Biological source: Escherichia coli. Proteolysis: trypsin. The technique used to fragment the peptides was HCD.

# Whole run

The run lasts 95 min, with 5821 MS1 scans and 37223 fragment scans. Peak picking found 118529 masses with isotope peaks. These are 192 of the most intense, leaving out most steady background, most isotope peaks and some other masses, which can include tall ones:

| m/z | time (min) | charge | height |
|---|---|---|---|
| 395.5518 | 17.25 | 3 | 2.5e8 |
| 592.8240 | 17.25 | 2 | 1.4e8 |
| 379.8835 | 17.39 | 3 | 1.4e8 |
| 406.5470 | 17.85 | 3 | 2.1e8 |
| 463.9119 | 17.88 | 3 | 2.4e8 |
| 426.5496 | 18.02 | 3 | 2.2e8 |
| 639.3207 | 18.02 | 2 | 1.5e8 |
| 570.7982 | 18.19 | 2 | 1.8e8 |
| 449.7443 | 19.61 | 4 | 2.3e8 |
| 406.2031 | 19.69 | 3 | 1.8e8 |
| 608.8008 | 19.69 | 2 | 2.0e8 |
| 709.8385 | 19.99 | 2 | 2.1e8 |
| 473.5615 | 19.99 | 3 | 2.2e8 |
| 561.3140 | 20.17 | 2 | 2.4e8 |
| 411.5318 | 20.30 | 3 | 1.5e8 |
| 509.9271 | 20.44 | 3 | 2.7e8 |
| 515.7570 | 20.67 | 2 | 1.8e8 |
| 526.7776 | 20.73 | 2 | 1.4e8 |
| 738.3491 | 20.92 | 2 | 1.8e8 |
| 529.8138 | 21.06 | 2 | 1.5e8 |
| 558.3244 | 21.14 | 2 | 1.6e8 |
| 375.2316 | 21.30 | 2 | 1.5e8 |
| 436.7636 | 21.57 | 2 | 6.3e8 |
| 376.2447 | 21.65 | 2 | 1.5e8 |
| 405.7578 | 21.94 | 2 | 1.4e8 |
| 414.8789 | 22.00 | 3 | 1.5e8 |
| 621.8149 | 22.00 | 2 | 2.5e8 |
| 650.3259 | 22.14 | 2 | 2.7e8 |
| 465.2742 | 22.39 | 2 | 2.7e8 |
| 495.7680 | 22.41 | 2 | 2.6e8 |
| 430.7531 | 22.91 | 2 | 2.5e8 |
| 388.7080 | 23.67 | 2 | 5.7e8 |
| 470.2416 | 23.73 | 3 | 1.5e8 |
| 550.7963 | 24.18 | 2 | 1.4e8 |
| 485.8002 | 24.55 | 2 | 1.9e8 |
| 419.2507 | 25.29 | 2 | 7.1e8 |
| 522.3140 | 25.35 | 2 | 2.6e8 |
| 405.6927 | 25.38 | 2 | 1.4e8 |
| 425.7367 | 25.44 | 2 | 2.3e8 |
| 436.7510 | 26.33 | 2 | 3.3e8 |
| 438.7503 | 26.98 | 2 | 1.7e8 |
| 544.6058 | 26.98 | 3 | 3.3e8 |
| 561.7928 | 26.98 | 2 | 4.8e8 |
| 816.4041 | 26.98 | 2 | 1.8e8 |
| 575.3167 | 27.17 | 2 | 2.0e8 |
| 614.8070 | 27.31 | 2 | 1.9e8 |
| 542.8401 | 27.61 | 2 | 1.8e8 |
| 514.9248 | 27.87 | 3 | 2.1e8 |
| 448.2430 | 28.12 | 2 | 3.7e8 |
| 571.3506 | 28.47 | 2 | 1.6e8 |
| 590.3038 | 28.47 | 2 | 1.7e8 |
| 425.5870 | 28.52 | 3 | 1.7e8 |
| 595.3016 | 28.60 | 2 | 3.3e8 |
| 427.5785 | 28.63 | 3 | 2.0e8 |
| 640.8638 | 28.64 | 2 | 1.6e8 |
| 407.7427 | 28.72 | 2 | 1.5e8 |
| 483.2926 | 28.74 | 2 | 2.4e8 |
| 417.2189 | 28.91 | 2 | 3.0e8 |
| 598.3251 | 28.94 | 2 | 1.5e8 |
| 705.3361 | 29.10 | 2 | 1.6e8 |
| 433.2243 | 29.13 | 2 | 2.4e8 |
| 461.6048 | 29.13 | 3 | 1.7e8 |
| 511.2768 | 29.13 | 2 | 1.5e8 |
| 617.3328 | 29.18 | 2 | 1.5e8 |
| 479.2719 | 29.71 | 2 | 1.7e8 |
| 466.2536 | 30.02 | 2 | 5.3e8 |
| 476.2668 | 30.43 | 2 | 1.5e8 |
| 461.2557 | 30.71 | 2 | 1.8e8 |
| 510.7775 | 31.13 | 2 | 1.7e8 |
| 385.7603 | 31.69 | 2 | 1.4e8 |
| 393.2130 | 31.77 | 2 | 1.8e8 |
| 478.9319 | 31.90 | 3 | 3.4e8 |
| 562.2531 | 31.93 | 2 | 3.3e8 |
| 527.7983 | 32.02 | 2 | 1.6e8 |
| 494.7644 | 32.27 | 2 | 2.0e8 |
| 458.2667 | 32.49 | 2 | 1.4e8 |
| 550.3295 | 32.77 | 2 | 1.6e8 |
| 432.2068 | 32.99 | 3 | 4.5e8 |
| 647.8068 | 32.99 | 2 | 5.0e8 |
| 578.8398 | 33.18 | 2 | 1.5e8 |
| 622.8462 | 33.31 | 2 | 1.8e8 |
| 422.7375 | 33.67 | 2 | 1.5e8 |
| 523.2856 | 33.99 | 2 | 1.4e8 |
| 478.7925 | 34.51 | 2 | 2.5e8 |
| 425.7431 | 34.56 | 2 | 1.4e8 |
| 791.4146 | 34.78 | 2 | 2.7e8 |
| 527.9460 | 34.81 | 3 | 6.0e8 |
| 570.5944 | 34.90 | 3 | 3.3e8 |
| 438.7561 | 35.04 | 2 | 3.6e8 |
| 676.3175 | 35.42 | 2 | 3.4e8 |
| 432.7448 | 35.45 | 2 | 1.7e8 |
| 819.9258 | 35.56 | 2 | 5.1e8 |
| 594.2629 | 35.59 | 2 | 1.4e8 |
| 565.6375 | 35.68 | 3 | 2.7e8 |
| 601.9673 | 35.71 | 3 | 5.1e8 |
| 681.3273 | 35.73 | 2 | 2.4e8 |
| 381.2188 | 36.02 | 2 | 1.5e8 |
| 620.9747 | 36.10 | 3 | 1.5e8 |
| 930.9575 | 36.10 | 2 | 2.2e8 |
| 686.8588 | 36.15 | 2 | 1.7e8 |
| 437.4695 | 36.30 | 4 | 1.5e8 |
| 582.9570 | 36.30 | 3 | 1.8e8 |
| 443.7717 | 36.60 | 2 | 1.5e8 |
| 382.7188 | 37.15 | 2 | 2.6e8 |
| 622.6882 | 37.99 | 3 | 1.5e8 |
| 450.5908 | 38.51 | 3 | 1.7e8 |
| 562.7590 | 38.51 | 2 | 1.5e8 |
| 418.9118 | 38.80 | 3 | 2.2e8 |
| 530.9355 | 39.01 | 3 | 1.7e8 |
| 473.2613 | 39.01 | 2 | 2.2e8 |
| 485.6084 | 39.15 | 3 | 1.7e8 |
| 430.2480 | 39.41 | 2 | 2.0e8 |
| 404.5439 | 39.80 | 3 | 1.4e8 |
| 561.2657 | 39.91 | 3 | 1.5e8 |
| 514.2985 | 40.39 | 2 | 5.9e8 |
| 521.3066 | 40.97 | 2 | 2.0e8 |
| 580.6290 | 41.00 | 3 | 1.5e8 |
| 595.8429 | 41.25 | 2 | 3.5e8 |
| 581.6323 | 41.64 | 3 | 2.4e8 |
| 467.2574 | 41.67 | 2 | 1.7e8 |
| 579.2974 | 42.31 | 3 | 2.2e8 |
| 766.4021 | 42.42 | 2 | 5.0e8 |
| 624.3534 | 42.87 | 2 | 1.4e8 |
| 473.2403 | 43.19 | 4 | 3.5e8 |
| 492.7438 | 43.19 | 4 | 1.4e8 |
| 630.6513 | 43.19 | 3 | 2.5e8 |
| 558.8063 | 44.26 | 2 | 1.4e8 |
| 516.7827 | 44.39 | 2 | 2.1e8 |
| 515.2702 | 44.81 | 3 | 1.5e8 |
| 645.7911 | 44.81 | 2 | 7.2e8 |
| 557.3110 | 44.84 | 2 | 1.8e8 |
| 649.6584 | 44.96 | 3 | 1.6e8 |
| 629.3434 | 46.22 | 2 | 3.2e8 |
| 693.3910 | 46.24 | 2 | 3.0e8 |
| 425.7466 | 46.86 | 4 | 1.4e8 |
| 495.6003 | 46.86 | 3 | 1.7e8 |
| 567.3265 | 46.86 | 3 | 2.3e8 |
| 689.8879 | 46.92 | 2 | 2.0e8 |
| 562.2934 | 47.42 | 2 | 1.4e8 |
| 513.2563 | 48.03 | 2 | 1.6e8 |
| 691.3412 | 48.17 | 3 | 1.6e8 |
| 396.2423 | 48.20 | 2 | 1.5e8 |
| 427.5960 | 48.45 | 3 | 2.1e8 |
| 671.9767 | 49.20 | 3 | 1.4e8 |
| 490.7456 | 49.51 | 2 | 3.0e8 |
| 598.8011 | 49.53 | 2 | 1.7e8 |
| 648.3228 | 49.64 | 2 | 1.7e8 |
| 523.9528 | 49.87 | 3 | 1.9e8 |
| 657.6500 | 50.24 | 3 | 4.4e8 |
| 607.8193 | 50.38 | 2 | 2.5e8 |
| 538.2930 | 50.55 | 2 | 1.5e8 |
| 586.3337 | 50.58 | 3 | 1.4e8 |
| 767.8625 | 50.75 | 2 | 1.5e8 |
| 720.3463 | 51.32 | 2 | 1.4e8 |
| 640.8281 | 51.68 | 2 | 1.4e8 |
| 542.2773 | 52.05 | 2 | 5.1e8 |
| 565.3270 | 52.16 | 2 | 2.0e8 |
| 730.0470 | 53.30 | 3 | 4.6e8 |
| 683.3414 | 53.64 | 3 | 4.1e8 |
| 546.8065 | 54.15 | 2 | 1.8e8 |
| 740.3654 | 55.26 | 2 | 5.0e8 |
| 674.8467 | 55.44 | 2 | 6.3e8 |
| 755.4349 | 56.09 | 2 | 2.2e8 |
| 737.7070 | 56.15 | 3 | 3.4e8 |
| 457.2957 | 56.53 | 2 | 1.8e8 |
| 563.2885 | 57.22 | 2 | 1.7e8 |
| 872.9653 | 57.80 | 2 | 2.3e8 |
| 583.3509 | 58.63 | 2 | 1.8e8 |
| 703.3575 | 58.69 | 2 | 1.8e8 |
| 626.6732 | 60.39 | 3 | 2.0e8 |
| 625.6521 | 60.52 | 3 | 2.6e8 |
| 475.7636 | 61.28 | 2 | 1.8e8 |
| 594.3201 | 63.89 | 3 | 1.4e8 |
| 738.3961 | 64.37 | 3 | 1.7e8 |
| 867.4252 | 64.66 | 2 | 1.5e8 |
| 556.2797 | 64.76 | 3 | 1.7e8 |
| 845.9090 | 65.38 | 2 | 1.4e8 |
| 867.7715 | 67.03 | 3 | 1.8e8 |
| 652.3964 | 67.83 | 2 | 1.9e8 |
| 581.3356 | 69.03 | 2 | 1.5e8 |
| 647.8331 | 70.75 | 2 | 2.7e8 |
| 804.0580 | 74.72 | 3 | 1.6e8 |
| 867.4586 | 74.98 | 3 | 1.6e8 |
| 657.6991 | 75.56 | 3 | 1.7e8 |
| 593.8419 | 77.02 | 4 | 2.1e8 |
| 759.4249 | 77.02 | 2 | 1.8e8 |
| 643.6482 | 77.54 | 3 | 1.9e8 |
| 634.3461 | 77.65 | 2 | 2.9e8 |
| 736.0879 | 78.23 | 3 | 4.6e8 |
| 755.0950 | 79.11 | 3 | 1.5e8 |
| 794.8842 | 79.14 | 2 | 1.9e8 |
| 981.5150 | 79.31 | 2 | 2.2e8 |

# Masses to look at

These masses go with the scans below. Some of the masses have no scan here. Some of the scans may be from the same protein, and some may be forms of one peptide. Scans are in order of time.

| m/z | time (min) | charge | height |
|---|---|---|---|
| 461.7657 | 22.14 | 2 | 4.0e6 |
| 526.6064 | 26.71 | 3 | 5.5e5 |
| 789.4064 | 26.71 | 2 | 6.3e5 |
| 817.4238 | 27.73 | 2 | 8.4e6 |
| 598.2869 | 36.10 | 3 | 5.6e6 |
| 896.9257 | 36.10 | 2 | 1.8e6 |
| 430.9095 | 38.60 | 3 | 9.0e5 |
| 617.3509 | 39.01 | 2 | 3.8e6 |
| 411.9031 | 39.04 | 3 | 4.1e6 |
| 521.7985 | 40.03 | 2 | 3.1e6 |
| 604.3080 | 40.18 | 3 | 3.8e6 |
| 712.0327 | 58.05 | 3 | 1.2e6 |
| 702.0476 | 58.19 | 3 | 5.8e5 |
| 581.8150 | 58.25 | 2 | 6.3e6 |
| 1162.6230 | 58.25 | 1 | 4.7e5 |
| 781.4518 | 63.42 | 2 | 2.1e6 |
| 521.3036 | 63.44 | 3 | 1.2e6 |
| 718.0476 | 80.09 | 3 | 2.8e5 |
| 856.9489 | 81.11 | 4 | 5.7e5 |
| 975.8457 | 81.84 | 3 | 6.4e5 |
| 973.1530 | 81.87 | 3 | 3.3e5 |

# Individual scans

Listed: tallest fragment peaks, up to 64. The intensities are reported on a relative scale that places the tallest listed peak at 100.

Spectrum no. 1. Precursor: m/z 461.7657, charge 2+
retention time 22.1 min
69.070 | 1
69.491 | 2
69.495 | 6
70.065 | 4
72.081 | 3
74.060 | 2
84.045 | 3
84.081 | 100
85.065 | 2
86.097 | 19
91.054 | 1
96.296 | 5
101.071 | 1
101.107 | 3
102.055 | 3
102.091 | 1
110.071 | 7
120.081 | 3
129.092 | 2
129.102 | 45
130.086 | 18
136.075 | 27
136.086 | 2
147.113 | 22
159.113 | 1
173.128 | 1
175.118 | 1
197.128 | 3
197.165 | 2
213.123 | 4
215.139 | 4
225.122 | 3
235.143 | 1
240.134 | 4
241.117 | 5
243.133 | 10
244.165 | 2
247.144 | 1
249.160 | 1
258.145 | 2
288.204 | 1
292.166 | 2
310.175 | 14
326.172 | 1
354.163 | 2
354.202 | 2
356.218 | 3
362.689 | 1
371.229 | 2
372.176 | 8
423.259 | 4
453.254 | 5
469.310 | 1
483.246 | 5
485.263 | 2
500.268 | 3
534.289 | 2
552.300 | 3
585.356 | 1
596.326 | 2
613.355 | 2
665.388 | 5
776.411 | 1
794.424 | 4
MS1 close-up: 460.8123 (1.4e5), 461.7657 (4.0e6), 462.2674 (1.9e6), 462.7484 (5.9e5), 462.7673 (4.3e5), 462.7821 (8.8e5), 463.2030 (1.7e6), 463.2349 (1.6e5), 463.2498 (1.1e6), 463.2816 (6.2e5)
Fragment matches:
* 147.113 = y1
* 310.175 = y2
* 423.259 = y3
* 552.300 = y4
* 665.388 = y5
* 794.424 = y6
* 258.145 = b2
* 371.229 = b3
* 500.268 = b4
* 613.355 = b5
* 776.411 = b6
* 129.102 = y1-H2O
* 130.086 = y1-NH3
* 292.166 = y2-H2O
* 534.289 = y4-H2O
* 240.134 = b2-H2O
* 241.117 = b2-NH3
* 354.202 = b3-NH3
* 483.246 = b4-NH3
* 596.326 = b5-NH3
* 101.107 = a1
* 585.356 = a5
* 453.254 = p-NH3++
* 354.163 = internal EIE-H2O
* 356.218 = internal IEI
* 372.176 = internal EIE
* 485.263 = internal EIEI
* 84.045 = imm(E-H2O)
* 84.081 = imm(K-NH3)
* 86.097 = imm(L/I)
* 102.055 = imm(E)
* 136.075 = imm(Y)
Peptide matches:
* KEIEIYK, probability 99%
Protein: Phosphoenolpyruvate-protein phosphotransferase (ptsI, P08839)

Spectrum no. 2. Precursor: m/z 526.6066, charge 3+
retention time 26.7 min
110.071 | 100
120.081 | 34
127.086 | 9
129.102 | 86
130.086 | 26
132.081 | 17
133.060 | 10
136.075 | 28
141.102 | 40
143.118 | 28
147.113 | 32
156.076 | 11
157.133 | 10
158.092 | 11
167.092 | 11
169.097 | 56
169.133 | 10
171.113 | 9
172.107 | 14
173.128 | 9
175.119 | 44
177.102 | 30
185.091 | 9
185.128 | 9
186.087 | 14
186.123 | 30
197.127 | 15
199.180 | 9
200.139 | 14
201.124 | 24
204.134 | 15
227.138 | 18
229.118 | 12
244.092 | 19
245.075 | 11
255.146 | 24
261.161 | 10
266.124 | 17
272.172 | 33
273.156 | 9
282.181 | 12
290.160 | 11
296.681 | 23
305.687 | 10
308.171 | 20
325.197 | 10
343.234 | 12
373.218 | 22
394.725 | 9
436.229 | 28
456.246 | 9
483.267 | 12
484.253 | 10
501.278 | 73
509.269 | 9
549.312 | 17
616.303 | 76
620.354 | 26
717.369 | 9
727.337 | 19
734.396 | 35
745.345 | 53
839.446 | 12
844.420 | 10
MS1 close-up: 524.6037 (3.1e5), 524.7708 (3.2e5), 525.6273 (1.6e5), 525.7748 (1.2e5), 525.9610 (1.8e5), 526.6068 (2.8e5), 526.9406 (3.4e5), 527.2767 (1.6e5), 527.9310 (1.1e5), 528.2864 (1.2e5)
Fragment matches:
* 175.119 = y1
* 272.172 = y2
* 373.218 = y3
* 501.278 = y4
* 616.303 = y5
* 745.345 = y6
* 844.420 = y7
* 171.113 = b2
* 308.171 = b3
* 436.229 = b4
* 549.312 = b5
* 620.354 = b6
* 734.396 = b7
* 158.092 = y1-NH3
* 255.146 = y2-NH3
* 483.267 = y4-H2O
* 484.253 = y4-NH3
* 727.337 = y6-H2O
* 290.160 = b3-H2O
* 717.369 = b7-NH3
* 143.118 = a2
* 157.133 = internal LA-CO
* 185.128 = internal LA
* 186.087 = internal AN
* 201.124 = internal VE-CO
* 229.118 = internal VE
* 244.092 = internal N[Deamidated]Q
* 245.075 = internal EN[Deamidated]
* 266.124 = internal HQ
* 110.071 = imm(H)
Peptide matches:
* GIHQLANVEN[Deamidated]QTPR, probability 99%
Protein: Hydrogenase-2 small chain (hybO, P69743)

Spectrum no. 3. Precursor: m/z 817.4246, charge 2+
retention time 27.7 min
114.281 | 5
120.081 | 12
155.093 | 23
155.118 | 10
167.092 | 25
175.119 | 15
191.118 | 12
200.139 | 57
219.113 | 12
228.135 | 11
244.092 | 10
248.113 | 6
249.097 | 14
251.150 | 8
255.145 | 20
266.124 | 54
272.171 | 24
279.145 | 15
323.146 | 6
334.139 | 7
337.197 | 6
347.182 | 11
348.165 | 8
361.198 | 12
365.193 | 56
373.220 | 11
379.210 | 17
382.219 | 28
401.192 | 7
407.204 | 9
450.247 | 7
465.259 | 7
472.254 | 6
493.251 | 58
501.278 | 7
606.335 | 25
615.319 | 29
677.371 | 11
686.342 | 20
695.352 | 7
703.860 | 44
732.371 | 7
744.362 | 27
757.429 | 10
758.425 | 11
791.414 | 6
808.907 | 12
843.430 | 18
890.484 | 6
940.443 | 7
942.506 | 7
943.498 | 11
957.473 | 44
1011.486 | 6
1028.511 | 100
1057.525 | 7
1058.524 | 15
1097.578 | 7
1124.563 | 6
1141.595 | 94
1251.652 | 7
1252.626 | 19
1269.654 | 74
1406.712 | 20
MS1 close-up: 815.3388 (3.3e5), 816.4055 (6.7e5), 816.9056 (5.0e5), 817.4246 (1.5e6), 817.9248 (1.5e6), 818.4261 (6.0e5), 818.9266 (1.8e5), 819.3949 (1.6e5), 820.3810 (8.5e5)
Against scan 2, this peptide measures about 56.04 Da heavier. The peaks in common include scan 2's y1, y2, y3 and y4.
Fragment matches:
* 175.119 = y1
* 272.171 = y2
* 373.220 = y3
* 501.278 = y4
* 615.319 = y5
* 744.362 = y6
* 843.430 = y7
* 957.473 = y8
* 1028.511 = y9
* 1141.595 = y10
* 1269.654 = y11
* 1406.712 = y12
* 703.860 = y12++
* 228.135 = b2
* 365.193 = b3
* 493.251 = b4
* 606.335 = b5
* 677.371 = b6
* 791.414 = b7
* 890.484 = b8
* 255.145 = y2-NH3
* 940.443 = y8-NH3
* 1011.486 = y9-NH3
* 1124.563 = y10-NH3
* 1251.652 = y11-H2O
* 1252.626 = y11-NH3
* 695.352 = y12-NH3++
* 347.182 = b3-H2O
* 200.139 = a2
* 337.197 = a3
* 465.259 = a4
* 808.907 = p-NH3++
* 244.092 = internal EN
* 251.150 = internal IH
* 266.124 = internal HQ
* 379.210 = internal IHQ
* 450.247 = internal HQLA
Peptide matches:
* [Carbamidomethyl]-GIHQLANVENQTPR, probability 75%
Protein: Hydrogenase-2 small chain (hybO, P69743), if the peptide is right

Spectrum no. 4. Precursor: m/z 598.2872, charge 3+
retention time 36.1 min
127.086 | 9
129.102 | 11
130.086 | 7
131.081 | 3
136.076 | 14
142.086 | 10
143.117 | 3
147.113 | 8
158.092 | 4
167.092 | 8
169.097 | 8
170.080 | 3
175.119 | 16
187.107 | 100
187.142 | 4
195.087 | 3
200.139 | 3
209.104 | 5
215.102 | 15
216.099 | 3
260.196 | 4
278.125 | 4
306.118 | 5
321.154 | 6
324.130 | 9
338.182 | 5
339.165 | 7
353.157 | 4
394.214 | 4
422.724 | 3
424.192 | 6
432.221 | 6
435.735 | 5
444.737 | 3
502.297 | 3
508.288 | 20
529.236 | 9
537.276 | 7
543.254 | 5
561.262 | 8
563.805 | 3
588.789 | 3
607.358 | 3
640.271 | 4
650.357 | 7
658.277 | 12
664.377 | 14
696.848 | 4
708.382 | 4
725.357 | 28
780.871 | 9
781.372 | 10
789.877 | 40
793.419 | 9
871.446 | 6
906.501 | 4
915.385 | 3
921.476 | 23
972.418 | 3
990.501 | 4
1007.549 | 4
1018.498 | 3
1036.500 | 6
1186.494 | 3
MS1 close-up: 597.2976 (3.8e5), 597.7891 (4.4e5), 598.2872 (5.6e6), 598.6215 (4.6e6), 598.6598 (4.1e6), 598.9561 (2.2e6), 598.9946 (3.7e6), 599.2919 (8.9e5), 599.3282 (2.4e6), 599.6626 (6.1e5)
Fragment matches:
* 175.119 = y1
* 338.182 = y2
* 508.288 = y4
* 607.358 = y5
* 664.377 = y6
* 793.419 = y7
* 921.476 = y9
* 1036.500 = y10
* 696.848 = y13++
* 725.357 = y14++
* 789.877 = y15++
* 215.102 = b2
* 1186.494 = b12
* 158.092 = y1-NH3
* 321.154 = y2-NH3
* 1018.498 = y10-H2O
* 780.871 = y15-H2O++
* 781.372 = y15-NH3++
* 187.107 = a2
* 136.076 = imm(Y)
Peptide matches:
* DVEGAERN[Deamidated]GAEGVGLYR, probability 98%
Protein: Phosphoenolpyruvate-protein phosphotransferase (ptsI, P08839)

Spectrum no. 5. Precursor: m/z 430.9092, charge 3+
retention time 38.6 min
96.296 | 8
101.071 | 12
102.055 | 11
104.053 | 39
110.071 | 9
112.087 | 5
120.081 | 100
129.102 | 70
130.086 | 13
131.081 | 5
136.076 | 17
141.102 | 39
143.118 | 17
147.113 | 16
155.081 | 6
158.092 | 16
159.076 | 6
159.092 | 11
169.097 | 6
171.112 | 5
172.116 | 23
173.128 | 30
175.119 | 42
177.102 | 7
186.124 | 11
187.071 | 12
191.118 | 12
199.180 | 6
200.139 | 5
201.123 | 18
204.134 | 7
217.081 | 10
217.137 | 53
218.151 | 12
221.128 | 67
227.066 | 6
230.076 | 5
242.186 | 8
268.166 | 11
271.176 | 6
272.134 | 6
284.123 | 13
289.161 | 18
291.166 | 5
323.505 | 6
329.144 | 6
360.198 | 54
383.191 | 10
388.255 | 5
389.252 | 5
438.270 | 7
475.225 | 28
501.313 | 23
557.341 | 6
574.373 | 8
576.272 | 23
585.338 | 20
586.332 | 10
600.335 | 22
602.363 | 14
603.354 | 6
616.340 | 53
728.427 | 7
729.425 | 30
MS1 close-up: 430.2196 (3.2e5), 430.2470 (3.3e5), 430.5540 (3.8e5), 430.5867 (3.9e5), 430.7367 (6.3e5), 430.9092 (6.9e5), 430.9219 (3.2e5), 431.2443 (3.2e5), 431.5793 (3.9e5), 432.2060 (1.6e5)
Fragment matches:
* 175.119 = y1
* 289.161 = y3
* 360.198 = y4
* 475.225 = y5
* 576.272 = y6
* 186.124 = b1
* 602.363 = b5
* 158.092 = y1-NH3
* 272.134 = y3-NH3
* 268.166 = b2-NH3
* 438.270 = b4-NH3
* 585.338 = b5-NH3
* 574.373 = a5
* 112.087 = imm(R-NH3)
* 120.081 = imm(F)
Peptide matches:
* [Carbamidomethyl]-KVLGFITDAGGR, probability 85%
Protein: Phosphoenolpyruvate-protein phosphotransferase (ptsI, P08839)

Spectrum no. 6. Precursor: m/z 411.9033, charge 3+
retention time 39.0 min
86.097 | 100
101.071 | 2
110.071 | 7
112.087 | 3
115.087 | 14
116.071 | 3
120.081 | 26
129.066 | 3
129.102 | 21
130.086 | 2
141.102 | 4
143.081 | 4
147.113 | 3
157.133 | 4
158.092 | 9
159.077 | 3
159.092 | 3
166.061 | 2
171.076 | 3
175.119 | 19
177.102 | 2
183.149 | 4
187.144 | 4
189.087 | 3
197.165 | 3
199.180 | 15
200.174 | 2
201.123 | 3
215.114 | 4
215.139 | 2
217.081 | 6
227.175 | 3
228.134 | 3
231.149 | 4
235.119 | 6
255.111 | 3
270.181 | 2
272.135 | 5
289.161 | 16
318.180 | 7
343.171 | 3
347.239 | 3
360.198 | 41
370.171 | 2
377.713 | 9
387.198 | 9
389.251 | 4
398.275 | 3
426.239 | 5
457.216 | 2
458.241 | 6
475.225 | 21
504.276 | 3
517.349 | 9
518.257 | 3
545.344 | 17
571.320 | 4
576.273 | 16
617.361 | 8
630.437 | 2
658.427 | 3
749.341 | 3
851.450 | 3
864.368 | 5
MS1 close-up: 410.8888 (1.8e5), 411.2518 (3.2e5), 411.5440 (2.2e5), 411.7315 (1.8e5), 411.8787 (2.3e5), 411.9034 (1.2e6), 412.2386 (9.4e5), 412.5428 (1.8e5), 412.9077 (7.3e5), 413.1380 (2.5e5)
Against scan 5, this peptide measures about 57.02 Da lighter. Recurring here: scan 5's y1, y3, y4, y5 and y6. Shifted by that mass: scan 5's b5 to 545.344.
Fragment matches:
* 175.119 = y1
* 289.161 = y3
* 360.198 = y4
* 475.225 = y5
* 576.273 = y6
* 398.275 = b4
* 545.344 = b5
* 658.427 = b6
* 158.092 = y1-NH3
* 215.114 = y2-NH3
* 272.135 = y3-NH3
* 343.171 = y4-NH3
* 457.216 = y5-H2O
* 200.174 = a2
* 517.349 = a5
* 630.437 = a6
* 101.071 = internal AG-CO
* 129.066 = internal AG
* 187.144 = internal IT-CO
* 189.087 = internal TD-CO
* 215.139 = internal IT
* 217.081 = internal TD
* 270.181 = internal VLG
* 318.180 = internal LGF
* 86.097 = imm(L/I)
* 112.087 = imm(R-NH3)
* 120.081 = imm(F)
Peptide matches:
* KVLGFITDAGGR, probability 99%
Protein: Phosphoenolpyruvate-protein phosphotransferase (ptsI, P08839)

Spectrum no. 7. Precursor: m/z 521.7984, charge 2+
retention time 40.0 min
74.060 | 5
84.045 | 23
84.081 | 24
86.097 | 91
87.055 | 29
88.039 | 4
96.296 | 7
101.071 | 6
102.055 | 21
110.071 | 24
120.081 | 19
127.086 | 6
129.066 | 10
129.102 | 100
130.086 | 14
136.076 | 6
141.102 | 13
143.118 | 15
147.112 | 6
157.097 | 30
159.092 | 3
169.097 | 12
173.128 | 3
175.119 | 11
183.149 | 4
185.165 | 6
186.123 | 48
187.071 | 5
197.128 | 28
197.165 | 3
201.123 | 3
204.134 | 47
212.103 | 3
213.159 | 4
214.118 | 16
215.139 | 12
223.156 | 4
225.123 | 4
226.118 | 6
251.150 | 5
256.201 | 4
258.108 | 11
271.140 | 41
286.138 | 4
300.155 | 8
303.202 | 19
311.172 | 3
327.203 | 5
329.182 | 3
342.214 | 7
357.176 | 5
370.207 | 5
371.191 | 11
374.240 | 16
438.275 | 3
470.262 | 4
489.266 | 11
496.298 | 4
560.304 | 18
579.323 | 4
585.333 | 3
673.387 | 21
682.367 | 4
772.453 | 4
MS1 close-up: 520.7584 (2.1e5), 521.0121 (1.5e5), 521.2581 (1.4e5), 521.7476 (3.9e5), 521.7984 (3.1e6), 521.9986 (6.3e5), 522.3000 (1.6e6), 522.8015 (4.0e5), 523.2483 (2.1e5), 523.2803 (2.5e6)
Fragment matches: nothing assigned
Peptide matches: unidentified

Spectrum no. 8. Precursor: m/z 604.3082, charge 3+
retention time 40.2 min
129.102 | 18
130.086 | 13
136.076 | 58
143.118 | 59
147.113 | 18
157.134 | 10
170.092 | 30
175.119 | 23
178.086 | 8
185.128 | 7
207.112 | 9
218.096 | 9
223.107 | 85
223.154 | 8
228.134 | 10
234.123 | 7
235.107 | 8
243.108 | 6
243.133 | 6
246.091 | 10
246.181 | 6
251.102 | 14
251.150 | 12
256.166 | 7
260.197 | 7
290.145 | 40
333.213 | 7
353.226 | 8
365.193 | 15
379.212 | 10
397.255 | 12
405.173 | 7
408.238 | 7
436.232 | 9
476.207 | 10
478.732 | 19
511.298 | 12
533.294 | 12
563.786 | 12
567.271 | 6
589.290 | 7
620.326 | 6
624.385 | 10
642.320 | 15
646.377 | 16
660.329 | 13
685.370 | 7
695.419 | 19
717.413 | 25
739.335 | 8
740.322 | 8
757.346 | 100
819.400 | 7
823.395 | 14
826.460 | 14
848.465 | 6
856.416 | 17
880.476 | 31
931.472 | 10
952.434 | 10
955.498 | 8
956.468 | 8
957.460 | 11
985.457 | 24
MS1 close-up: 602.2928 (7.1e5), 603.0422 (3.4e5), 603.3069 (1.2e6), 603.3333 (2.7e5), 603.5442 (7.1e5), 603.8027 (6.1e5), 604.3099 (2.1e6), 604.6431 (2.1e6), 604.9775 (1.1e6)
Fragment matches:
* 147.113 = y1
* 260.197 = y2
* 397.255 = y3
* 511.298 = y4
* 624.385 = y5
* 695.419 = y6
* 826.460 = y7
* 955.498 = y8
* 353.226 = b3
* 642.320 = b6
* 757.346 = b7
* 856.416 = b8
* 985.457 = b9
* 129.102 = y1-H2O
* 130.086 = y1-NH3
* 819.400 = y15-NH3++
* 739.335 = b7-H2O
* 740.322 = b7-NH3
* 957.460 = a9
* 365.193 = internal INH
* 436.232 = internal AINH
Peptide matches:
* RPVSSDDVEMAINHIK, probability 99%
Protein: Transcriptional repressor NrdR (nrdR, P0A8D2)

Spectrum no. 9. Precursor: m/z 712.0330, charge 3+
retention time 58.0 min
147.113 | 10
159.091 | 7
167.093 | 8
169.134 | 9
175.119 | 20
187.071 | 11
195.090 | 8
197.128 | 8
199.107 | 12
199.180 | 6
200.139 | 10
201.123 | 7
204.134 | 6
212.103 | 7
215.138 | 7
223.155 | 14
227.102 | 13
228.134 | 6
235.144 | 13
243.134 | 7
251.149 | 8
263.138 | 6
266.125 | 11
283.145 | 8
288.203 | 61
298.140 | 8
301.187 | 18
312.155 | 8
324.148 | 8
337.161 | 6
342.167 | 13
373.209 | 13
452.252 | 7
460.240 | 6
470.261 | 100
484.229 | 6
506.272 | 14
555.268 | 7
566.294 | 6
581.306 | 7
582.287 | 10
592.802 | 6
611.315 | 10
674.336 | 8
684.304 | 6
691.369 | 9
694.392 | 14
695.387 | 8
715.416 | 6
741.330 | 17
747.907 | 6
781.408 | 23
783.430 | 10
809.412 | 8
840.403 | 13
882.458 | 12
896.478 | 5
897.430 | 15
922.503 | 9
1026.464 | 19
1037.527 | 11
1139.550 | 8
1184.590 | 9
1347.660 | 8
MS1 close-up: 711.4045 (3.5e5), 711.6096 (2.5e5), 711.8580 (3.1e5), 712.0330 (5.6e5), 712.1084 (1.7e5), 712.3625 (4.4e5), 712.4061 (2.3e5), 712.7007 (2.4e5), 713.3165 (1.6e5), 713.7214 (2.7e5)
Fragment matches:
* 147.113 = y1
* 373.209 = y3
* 470.261 = y4
* 781.408 = y7
* 882.458 = y8
* 195.090 = b2
* 266.125 = b3
* 337.161 = b4
* 484.229 = b5
* 555.268 = b6
* 684.304 = b7
* 741.330 = b8
* 840.403 = b9
* 897.430 = b10
* 1026.464 = b11
* 1139.550 = b12
* 452.252 = y4-H2O
* 167.093 = a2
* 312.155 = internal PVD
Peptide matches:
* GHAAFAEGVGEILTPVDPPEK, probability 99%
Protein: 4-diphosphocytidyl-2-C-methyl-D-erythritol kinase (ispE, P62616)

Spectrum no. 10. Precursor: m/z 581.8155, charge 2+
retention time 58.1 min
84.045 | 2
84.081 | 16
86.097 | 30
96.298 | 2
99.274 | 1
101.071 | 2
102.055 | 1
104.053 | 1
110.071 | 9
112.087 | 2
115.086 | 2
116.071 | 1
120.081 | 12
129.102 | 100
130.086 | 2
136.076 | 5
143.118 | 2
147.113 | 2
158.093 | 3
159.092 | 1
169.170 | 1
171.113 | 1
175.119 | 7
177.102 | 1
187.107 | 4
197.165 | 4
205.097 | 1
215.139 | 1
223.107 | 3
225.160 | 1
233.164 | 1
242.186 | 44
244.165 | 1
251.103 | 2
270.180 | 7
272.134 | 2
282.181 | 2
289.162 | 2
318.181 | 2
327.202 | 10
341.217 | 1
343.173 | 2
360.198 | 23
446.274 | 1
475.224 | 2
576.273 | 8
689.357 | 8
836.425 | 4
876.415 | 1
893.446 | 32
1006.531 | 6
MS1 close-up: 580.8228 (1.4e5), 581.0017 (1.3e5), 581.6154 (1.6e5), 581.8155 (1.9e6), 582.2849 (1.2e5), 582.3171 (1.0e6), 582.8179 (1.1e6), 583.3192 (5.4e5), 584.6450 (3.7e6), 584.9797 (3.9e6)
Against scan 6, the neutral mass is about 71.07 Da lighter. Recurring here: that scan's y1, y3, y4, y5 and y6. Moved by the same mass: that scan's b4 to 327.202 (b3 here).
Fragment matches:
* 175.119 = y1
* 289.162 = y3
* 360.198 = y4
* 475.224 = y5
* 576.273 = y6
* 689.357 = y7
* 836.425 = y8
* 893.446 = y9
* 1006.531 = y10
* 270.180 = b2
* 327.202 = b3
* 158.093 = y1-NH3
* 272.134 = y3-NH3
* 343.173 = y4-NH3
* 876.415 = y9-NH3
* 129.102 = a1
* 242.186 = a2
* 143.118 = internal LG-CO
* 171.113 = internal LG
* 177.102 = internal GF-CO
* 205.097 = internal GF
* 215.139 = internal IT
* 318.181 = internal LGF
* 86.097 = imm(L/I)
* 112.087 = imm(R-NH3)
* 120.081 = imm(F)
Peptide matches:
* [Carbamidomethyl]-VLGFITDAGGR, probability 90%
Protein: Phosphoenolpyruvate-protein phosphotransferase (ptsI, P08839)

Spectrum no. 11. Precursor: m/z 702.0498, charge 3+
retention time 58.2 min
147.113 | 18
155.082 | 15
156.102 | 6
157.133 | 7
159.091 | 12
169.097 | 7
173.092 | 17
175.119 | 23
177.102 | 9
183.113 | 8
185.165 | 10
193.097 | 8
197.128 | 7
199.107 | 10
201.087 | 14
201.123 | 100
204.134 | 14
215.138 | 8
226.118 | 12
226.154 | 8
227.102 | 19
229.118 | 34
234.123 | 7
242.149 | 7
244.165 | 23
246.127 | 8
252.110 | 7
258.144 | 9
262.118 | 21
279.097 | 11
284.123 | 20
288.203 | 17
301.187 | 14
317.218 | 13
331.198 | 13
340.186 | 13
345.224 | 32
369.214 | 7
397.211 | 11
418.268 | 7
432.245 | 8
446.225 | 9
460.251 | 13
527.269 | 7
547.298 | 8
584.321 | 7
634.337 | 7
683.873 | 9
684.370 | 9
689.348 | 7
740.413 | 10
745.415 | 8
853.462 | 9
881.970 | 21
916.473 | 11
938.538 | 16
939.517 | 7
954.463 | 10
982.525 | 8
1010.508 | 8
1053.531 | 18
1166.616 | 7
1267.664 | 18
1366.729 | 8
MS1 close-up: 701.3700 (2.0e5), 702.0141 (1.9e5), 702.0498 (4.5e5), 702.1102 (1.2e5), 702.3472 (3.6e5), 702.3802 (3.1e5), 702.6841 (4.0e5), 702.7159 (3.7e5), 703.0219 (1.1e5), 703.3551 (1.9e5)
Fragment matches:
* 147.113 = y1
* 244.165 = y2
* 331.198 = y3
* 446.225 = y4
* 689.348 = y6
* 916.473 = y8
* 1053.531 = y9
* 527.269 = y9++
* 1166.616 = y10
* 1267.664 = y11
* 634.337 = y11++
* 1366.729 = y12
* 683.873 = y12++
* 740.413 = y13++
* 853.462 = y15++
* 881.970 = y16++
* 229.118 = b2
* 226.154 = y2-H2O
* 201.123 = a2
* 155.082 = internal GP
* 197.128 = internal TL-H2O
* 199.107 = internal PE-CO
* 215.138 = internal TL
* 227.102 = internal PE
* 252.110 = internal HN
* 284.123 = internal GPE
* 340.186 = internal PEL
* 397.211 = internal IGPE
* 684.370 = y12++ M+1
Peptide matches:
* DIIGPELVTLHNLKDDSPK, probability 99%
Protein: Flavodoxin 2 (fldB, P0ABY6)

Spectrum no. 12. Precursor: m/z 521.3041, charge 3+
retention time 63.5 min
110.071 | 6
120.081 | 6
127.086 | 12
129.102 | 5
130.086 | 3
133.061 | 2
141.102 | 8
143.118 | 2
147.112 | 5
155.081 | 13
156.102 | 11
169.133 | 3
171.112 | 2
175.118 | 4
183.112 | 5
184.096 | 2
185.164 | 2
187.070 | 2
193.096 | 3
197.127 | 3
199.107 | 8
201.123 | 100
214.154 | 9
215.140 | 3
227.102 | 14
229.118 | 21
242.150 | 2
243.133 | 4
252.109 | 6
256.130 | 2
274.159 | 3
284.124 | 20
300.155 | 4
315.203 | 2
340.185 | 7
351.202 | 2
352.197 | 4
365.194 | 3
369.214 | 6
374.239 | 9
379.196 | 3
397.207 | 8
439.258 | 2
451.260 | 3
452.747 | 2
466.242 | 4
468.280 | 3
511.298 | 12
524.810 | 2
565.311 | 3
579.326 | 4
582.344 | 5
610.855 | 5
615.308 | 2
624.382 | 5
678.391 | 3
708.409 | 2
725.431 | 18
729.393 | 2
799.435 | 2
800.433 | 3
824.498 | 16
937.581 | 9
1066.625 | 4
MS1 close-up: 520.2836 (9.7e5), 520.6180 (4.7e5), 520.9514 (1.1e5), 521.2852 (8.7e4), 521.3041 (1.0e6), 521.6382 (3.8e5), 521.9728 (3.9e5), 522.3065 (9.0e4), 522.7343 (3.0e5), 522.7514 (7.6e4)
Relative to scan 11, this peptide measures about 542.24 Da lighter. Shared peaks include that scan's b2 and y1. Moved by the same mass: that scan's y8 to 374.239 (y3 here), y9 to 511.298 (y4 here), y10 to 624.382 (y5 here), y11 to 725.431 (y6 here), y12 to 824.498 (y7 here).
Fragment matches:
* 147.112 = y1
* 374.239 = y3
* 511.298 = y4
* 624.382 = y5
* 725.431 = y6
* 824.498 = y7
* 937.581 = y8
* 1066.625 = y9
* 582.344 = y10++
* 610.855 = y11++
* 229.118 = b2
* 129.102 = y1-H2O
* 130.086 = y1-NH3
* 524.810 = y9-H2O++
* 201.123 = a2
* 127.086 = internal GP-CO
* 143.118 = internal IG-CO
* 155.081 = internal GP
* 171.112 = internal IG
* 197.127 = internal TL-H2O
* 199.107 = internal PE-CO
* 215.140 = internal TL
* 227.102 = internal PE
* 243.133 = internal EL
* 252.109 = internal HN
* 284.124 = internal GPE
* 340.185 = internal PEL
* 352.197 = internal TLH
* 365.194 = internal LHN
* 397.207 = internal IGPE
* 439.258 = internal PELV
* 466.242 = internal TLHN
* 110.071 = imm(H)
Peptide matches:
* DIIGPELVTLHNLK, probability 99%
Protein: Flavodoxin 2 (fldB, P0ABY6)

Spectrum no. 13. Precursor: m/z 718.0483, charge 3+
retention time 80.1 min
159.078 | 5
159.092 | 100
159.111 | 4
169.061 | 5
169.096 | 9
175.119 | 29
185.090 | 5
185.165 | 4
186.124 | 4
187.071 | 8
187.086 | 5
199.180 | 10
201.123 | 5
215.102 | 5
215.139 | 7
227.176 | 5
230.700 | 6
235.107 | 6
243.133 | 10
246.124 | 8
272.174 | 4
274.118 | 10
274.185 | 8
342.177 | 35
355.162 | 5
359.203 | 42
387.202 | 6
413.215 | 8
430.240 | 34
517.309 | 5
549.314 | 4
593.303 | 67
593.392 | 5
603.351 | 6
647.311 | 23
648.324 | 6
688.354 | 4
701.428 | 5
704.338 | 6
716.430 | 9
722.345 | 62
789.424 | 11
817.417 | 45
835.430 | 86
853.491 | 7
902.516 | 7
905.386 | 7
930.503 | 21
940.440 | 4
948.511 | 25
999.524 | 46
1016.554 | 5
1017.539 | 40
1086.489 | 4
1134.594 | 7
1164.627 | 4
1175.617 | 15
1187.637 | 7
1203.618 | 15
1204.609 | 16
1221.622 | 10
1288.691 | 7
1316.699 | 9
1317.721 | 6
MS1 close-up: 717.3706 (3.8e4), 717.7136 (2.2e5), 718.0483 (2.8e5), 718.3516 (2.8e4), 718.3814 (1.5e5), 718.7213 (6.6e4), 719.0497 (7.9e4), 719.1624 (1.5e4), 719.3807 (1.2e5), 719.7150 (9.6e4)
Fragment matches:
* 175.119 = y1
* 359.203 = y3
* 430.240 = y4
* 593.303 = y5
* 722.345 = y6
* 835.430 = y7
* 948.511 = y8
* 1134.594 = y9
* 1221.622 = y10
* 647.311 = b5
* 817.417 = b7
* 930.503 = b8
* 1017.539 = b9
* 1203.618 = b10
* 1316.699 = b11
* 342.177 = y3-NH3
* 413.215 = y4-NH3
* 704.338 = y6-H2O
* 999.524 = b9-H2O
* 789.424 = a7
* 1175.617 = a10
* 169.096 = internal AP
* 185.090 = internal PS
* 187.071 = internal DA
* 199.180 = internal LL-CO
* 201.123 = internal LS
* 215.102 = internal VD
* 215.139 = internal LE-CO
* 227.176 = internal LL
* 235.107 = internal YA
* 243.133 = internal LE
* 246.124 = internal SW-CO
* 274.118 = internal SW
* 387.202 = internal LSW
* 159.092 = imm(W)
Peptide matches:
* FREVDAVLSWLLEYAPSR via the M+1 peak, probability 99%
Protein: 4-diphosphocytidyl-2-C-methyl-D-erythritol kinase (ispE, P62616)

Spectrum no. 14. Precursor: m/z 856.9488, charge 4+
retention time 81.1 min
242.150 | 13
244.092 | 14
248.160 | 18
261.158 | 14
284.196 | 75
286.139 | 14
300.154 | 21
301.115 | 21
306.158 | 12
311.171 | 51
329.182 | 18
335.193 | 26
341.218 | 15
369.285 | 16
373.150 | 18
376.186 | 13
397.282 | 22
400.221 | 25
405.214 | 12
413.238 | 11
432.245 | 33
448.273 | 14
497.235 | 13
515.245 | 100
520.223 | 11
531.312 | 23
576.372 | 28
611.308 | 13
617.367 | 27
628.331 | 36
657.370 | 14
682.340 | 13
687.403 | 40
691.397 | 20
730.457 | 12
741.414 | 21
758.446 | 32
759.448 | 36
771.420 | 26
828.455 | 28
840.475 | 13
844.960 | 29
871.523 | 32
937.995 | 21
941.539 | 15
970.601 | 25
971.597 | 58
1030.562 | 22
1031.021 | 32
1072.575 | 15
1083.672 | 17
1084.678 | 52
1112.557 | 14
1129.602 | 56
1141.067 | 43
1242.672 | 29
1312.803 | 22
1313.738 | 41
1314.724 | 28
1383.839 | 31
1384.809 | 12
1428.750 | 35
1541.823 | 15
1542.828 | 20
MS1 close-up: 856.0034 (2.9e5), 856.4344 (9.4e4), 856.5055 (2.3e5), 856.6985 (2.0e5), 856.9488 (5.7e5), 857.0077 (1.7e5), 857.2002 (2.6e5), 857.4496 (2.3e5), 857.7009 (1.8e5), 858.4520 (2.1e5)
Fragment matches:
* 248.160 = y2
* 335.193 = y3
* 448.273 = y4
* 576.372 = y5
* 691.397 = y6
* 828.455 = y7
* 941.539 = y8
* 1072.575 = y9
* 1129.602 = y10
* 1242.672 = y11
* 1313.738 = y12
* 657.370 = y12++
* 1428.750 = y13
* 1541.823 = y14
* 771.420 = y14++
* 844.960 = y15++
* 937.995 = y16++
* 1031.021 = y18++
* 1112.557 = y19++
* 1141.067 = y20++
* 284.196 = b3
* 397.282 = b4
* 617.367 = b6
* 730.457 = b7
* 1030.562 = b10
* 369.285 = a4
* 242.150 = internal QL
* 244.092 = internal DQ
* 261.158 = internal FL
* 286.139 = internal LGD
* 300.154 = internal LDA
* 301.115 = internal GDQ
* 373.150 = internal GEW
* 376.186 = internal FLD
* 405.214 = internal ALYG
* 413.238 = internal LDAL
* 1542.828 = y14 M+1
Peptide matches:
* IVALYGLGDQLGYGEWFLDALGMLHDKLSTK via the M+1 peak, probability 99%
Protein: Flavodoxin 2 (fldB, P0ABY6)

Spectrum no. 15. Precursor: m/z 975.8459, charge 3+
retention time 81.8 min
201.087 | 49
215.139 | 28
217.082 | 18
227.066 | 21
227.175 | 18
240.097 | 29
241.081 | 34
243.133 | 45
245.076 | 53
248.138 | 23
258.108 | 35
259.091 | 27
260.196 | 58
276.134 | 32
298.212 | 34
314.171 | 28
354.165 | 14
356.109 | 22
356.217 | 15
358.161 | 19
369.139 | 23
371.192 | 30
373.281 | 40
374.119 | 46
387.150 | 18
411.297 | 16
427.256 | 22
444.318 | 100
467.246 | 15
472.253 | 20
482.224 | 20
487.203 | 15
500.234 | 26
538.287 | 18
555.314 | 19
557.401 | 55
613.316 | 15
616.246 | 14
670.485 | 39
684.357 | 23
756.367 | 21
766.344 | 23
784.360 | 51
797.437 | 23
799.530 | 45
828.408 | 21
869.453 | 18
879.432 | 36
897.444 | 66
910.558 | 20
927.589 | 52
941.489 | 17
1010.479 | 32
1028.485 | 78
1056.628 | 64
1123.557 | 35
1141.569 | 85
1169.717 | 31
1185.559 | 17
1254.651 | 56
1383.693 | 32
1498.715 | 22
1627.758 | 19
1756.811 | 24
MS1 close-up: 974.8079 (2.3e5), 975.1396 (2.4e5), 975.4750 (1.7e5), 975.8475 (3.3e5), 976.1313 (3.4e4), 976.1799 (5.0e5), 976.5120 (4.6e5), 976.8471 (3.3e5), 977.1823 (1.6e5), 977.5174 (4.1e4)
Fragment matches:
* 260.196 = y2
* 373.281 = y3
* 444.318 = y4
* 557.401 = y5
* 670.485 = y6
* 799.530 = y7
* 927.589 = y8
* 1056.628 = y9
* 1169.717 = y10
* 201.087 = b2
* 314.171 = b3
* 784.360 = b7
* 897.444 = b8
* 1028.485 = b9
* 1141.569 = b10
* 1254.651 = b11
* 1383.693 = b12
* 1498.715 = b13
* 1627.758 = b14
* 1756.811 = b15
* 910.558 = y8-NH3
* 766.344 = b7-H2O
* 879.432 = b8-H2O
* 1010.479 = b9-H2O
* 1123.557 = b10-H2O
* 756.367 = a7
* 869.453 = a8
* 215.139 = internal LE-CO
* 217.082 = internal ED-CO
* 227.066 = internal ED-H2O
* 227.175 = internal LL
* 240.097 = internal EQ-H2O
* 241.081 = internal EE-H2O
* 243.133 = internal LE
* 245.076 = internal ED
* 258.108 = internal EQ
* 259.091 = internal EE
* 298.212 = internal IIA
* 356.109 = internal EDE-H2O
* 356.217 = internal LLE
* 358.161 = internal LED
* 369.139 = internal EQE-H2O
* 371.192 = internal LEQ
* 374.119 = internal EDE
* 387.150 = internal EQE
* 411.297 = internal IIAL
* 427.256 = internal EIIA
* 487.203 = internal LEDE
* 500.234 = internal ELEQ
Peptide matches:
* EAIFEGHIMLLEDEELEQEIIALIK, probability 99%
Protein: Phosphoenolpyruvate-protein phosphotransferase (ptsI, P08839)

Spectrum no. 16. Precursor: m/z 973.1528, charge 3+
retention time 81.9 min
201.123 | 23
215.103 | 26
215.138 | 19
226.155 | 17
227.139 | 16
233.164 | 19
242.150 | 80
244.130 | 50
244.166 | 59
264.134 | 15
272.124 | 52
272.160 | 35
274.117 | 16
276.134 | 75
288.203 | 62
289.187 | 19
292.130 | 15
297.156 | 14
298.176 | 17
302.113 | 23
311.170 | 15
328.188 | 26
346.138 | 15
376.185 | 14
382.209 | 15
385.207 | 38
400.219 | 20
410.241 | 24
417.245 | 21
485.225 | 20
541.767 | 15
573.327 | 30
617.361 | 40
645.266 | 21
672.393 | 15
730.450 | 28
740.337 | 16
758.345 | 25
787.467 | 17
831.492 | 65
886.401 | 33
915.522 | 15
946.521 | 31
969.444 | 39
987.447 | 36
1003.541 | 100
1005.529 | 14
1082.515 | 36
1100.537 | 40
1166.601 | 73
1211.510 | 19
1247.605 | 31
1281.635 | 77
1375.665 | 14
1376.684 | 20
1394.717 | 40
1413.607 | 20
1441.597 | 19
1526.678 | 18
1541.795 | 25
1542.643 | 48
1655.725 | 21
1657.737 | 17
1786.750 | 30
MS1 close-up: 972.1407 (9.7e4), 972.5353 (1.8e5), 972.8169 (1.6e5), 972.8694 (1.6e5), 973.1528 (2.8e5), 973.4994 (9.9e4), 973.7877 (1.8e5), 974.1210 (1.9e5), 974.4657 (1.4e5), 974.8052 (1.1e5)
Fragment matches:
* 288.203 = y2
* 417.245 = y3
* 617.361 = y5
* 730.450 = y6
* 831.492 = y7
* 946.521 = y8
* 1003.541 = y9
* 1166.601 = y10
* 1281.635 = y11
* 1394.717 = y12
* 1541.795 = y13
* 645.266 = b6
* 758.345 = b7
* 886.401 = b8
* 987.447 = b9
* 1100.537 = b10
* 1247.605 = b11
* 1375.665 = b12
* 400.219 = y3-NH3
* 740.337 = b7-H2O
* 969.444 = b9-H2O
* 485.225 = b9-H2O++
* 541.767 = b10-H2O++
* 201.123 = internal IS
* 215.138 = internal TL
* 242.150 = internal LQ
* 276.134 = internal FQ
* 376.185 = internal FLD
Peptide matches:
* ADGYHTLQTLFQFLDYGDTISIELR via the M+1 peak, probability 99%
Protein: 4-diphosphocytidyl-2-C-methyl-D-erythritol kinase (ispE, P62616)

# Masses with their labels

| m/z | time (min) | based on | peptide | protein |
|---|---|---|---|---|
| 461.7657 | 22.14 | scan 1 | KEIEIYK | ptsI |
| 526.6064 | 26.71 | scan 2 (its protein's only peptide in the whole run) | GIHQLANVEN[Deamidated]QTPR | hybO (rests on one peptide) |
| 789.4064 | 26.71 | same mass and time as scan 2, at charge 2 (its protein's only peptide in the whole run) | GIHQLANVEN[Deamidated]QTPR | hybO (rests on one peptide) |
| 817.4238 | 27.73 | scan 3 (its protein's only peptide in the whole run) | [Carbamidomethyl]-GIHQLANVENQTPR (uncertain) | hybO, if the peptide is right (rests on one peptide) |
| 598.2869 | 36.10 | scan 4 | DVEGAERN[Deamidated]GAEGVGLYR | ptsI |
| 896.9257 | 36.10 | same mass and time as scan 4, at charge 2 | DVEGAERN[Deamidated]GAEGVGLYR | ptsI |
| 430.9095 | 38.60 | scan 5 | [Carbamidomethyl]-KVLGFITDAGGR | ptsI |
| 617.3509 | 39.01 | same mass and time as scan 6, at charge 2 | KVLGFITDAGGR | ptsI |
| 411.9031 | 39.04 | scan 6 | KVLGFITDAGGR | ptsI |
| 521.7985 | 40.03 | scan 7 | unknown | - |
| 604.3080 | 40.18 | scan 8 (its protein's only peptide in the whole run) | RPVSSDDVEMAINHIK | nrdR (rests on one peptide) |
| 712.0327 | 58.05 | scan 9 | GHAAFAEGVGEILTPVDPPEK | ispE |
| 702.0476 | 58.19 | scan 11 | DIIGPELVTLHNLKDDSPK | fldB |
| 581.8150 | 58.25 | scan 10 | [Carbamidomethyl]-VLGFITDAGGR | ptsI |
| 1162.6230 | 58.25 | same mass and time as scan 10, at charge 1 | [Carbamidomethyl]-VLGFITDAGGR | ptsI |
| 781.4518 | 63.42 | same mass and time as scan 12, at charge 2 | DIIGPELVTLHNLK | fldB |
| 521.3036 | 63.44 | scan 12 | DIIGPELVTLHNLK | fldB |
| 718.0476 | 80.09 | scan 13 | FREVDAVLSWLLEYAPSR via the M+1 peak | ispE |
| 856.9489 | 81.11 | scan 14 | IVALYGLGDQLGYGEWFLDALGMLHDKLSTK via the M+1 peak | fldB |
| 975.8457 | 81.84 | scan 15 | EAIFEGHIMLLEDEELEQEIIALIK | ptsI |
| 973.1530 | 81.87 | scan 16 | ADGYHTLQTLFQFLDYGDTISIELR via the M+1 peak | ispE |

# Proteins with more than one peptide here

- Scans 1, 4, 5, 6, 10 and 15: 5 peptides of Phosphoenolpyruvate-protein phosphotransferase (ptsI, P08839). These scans cover residues 70-94, 175-186, 280-296 and 404-410 of its 575 residues.
- Scans 9, 13 and 16: 3 peptides of 4-diphosphocytidyl-2-C-methyl-D-erythritol kinase (ispE, P62616). These scans cover residues 22-46, 148-168 and 219-236 of its 283 residues.
- Scans 11, 12 and 14: 3 peptides of Flavodoxin 2 (fldB, P0ABY6). These scans cover residues 23-41 and 81-111 of its 173 residues.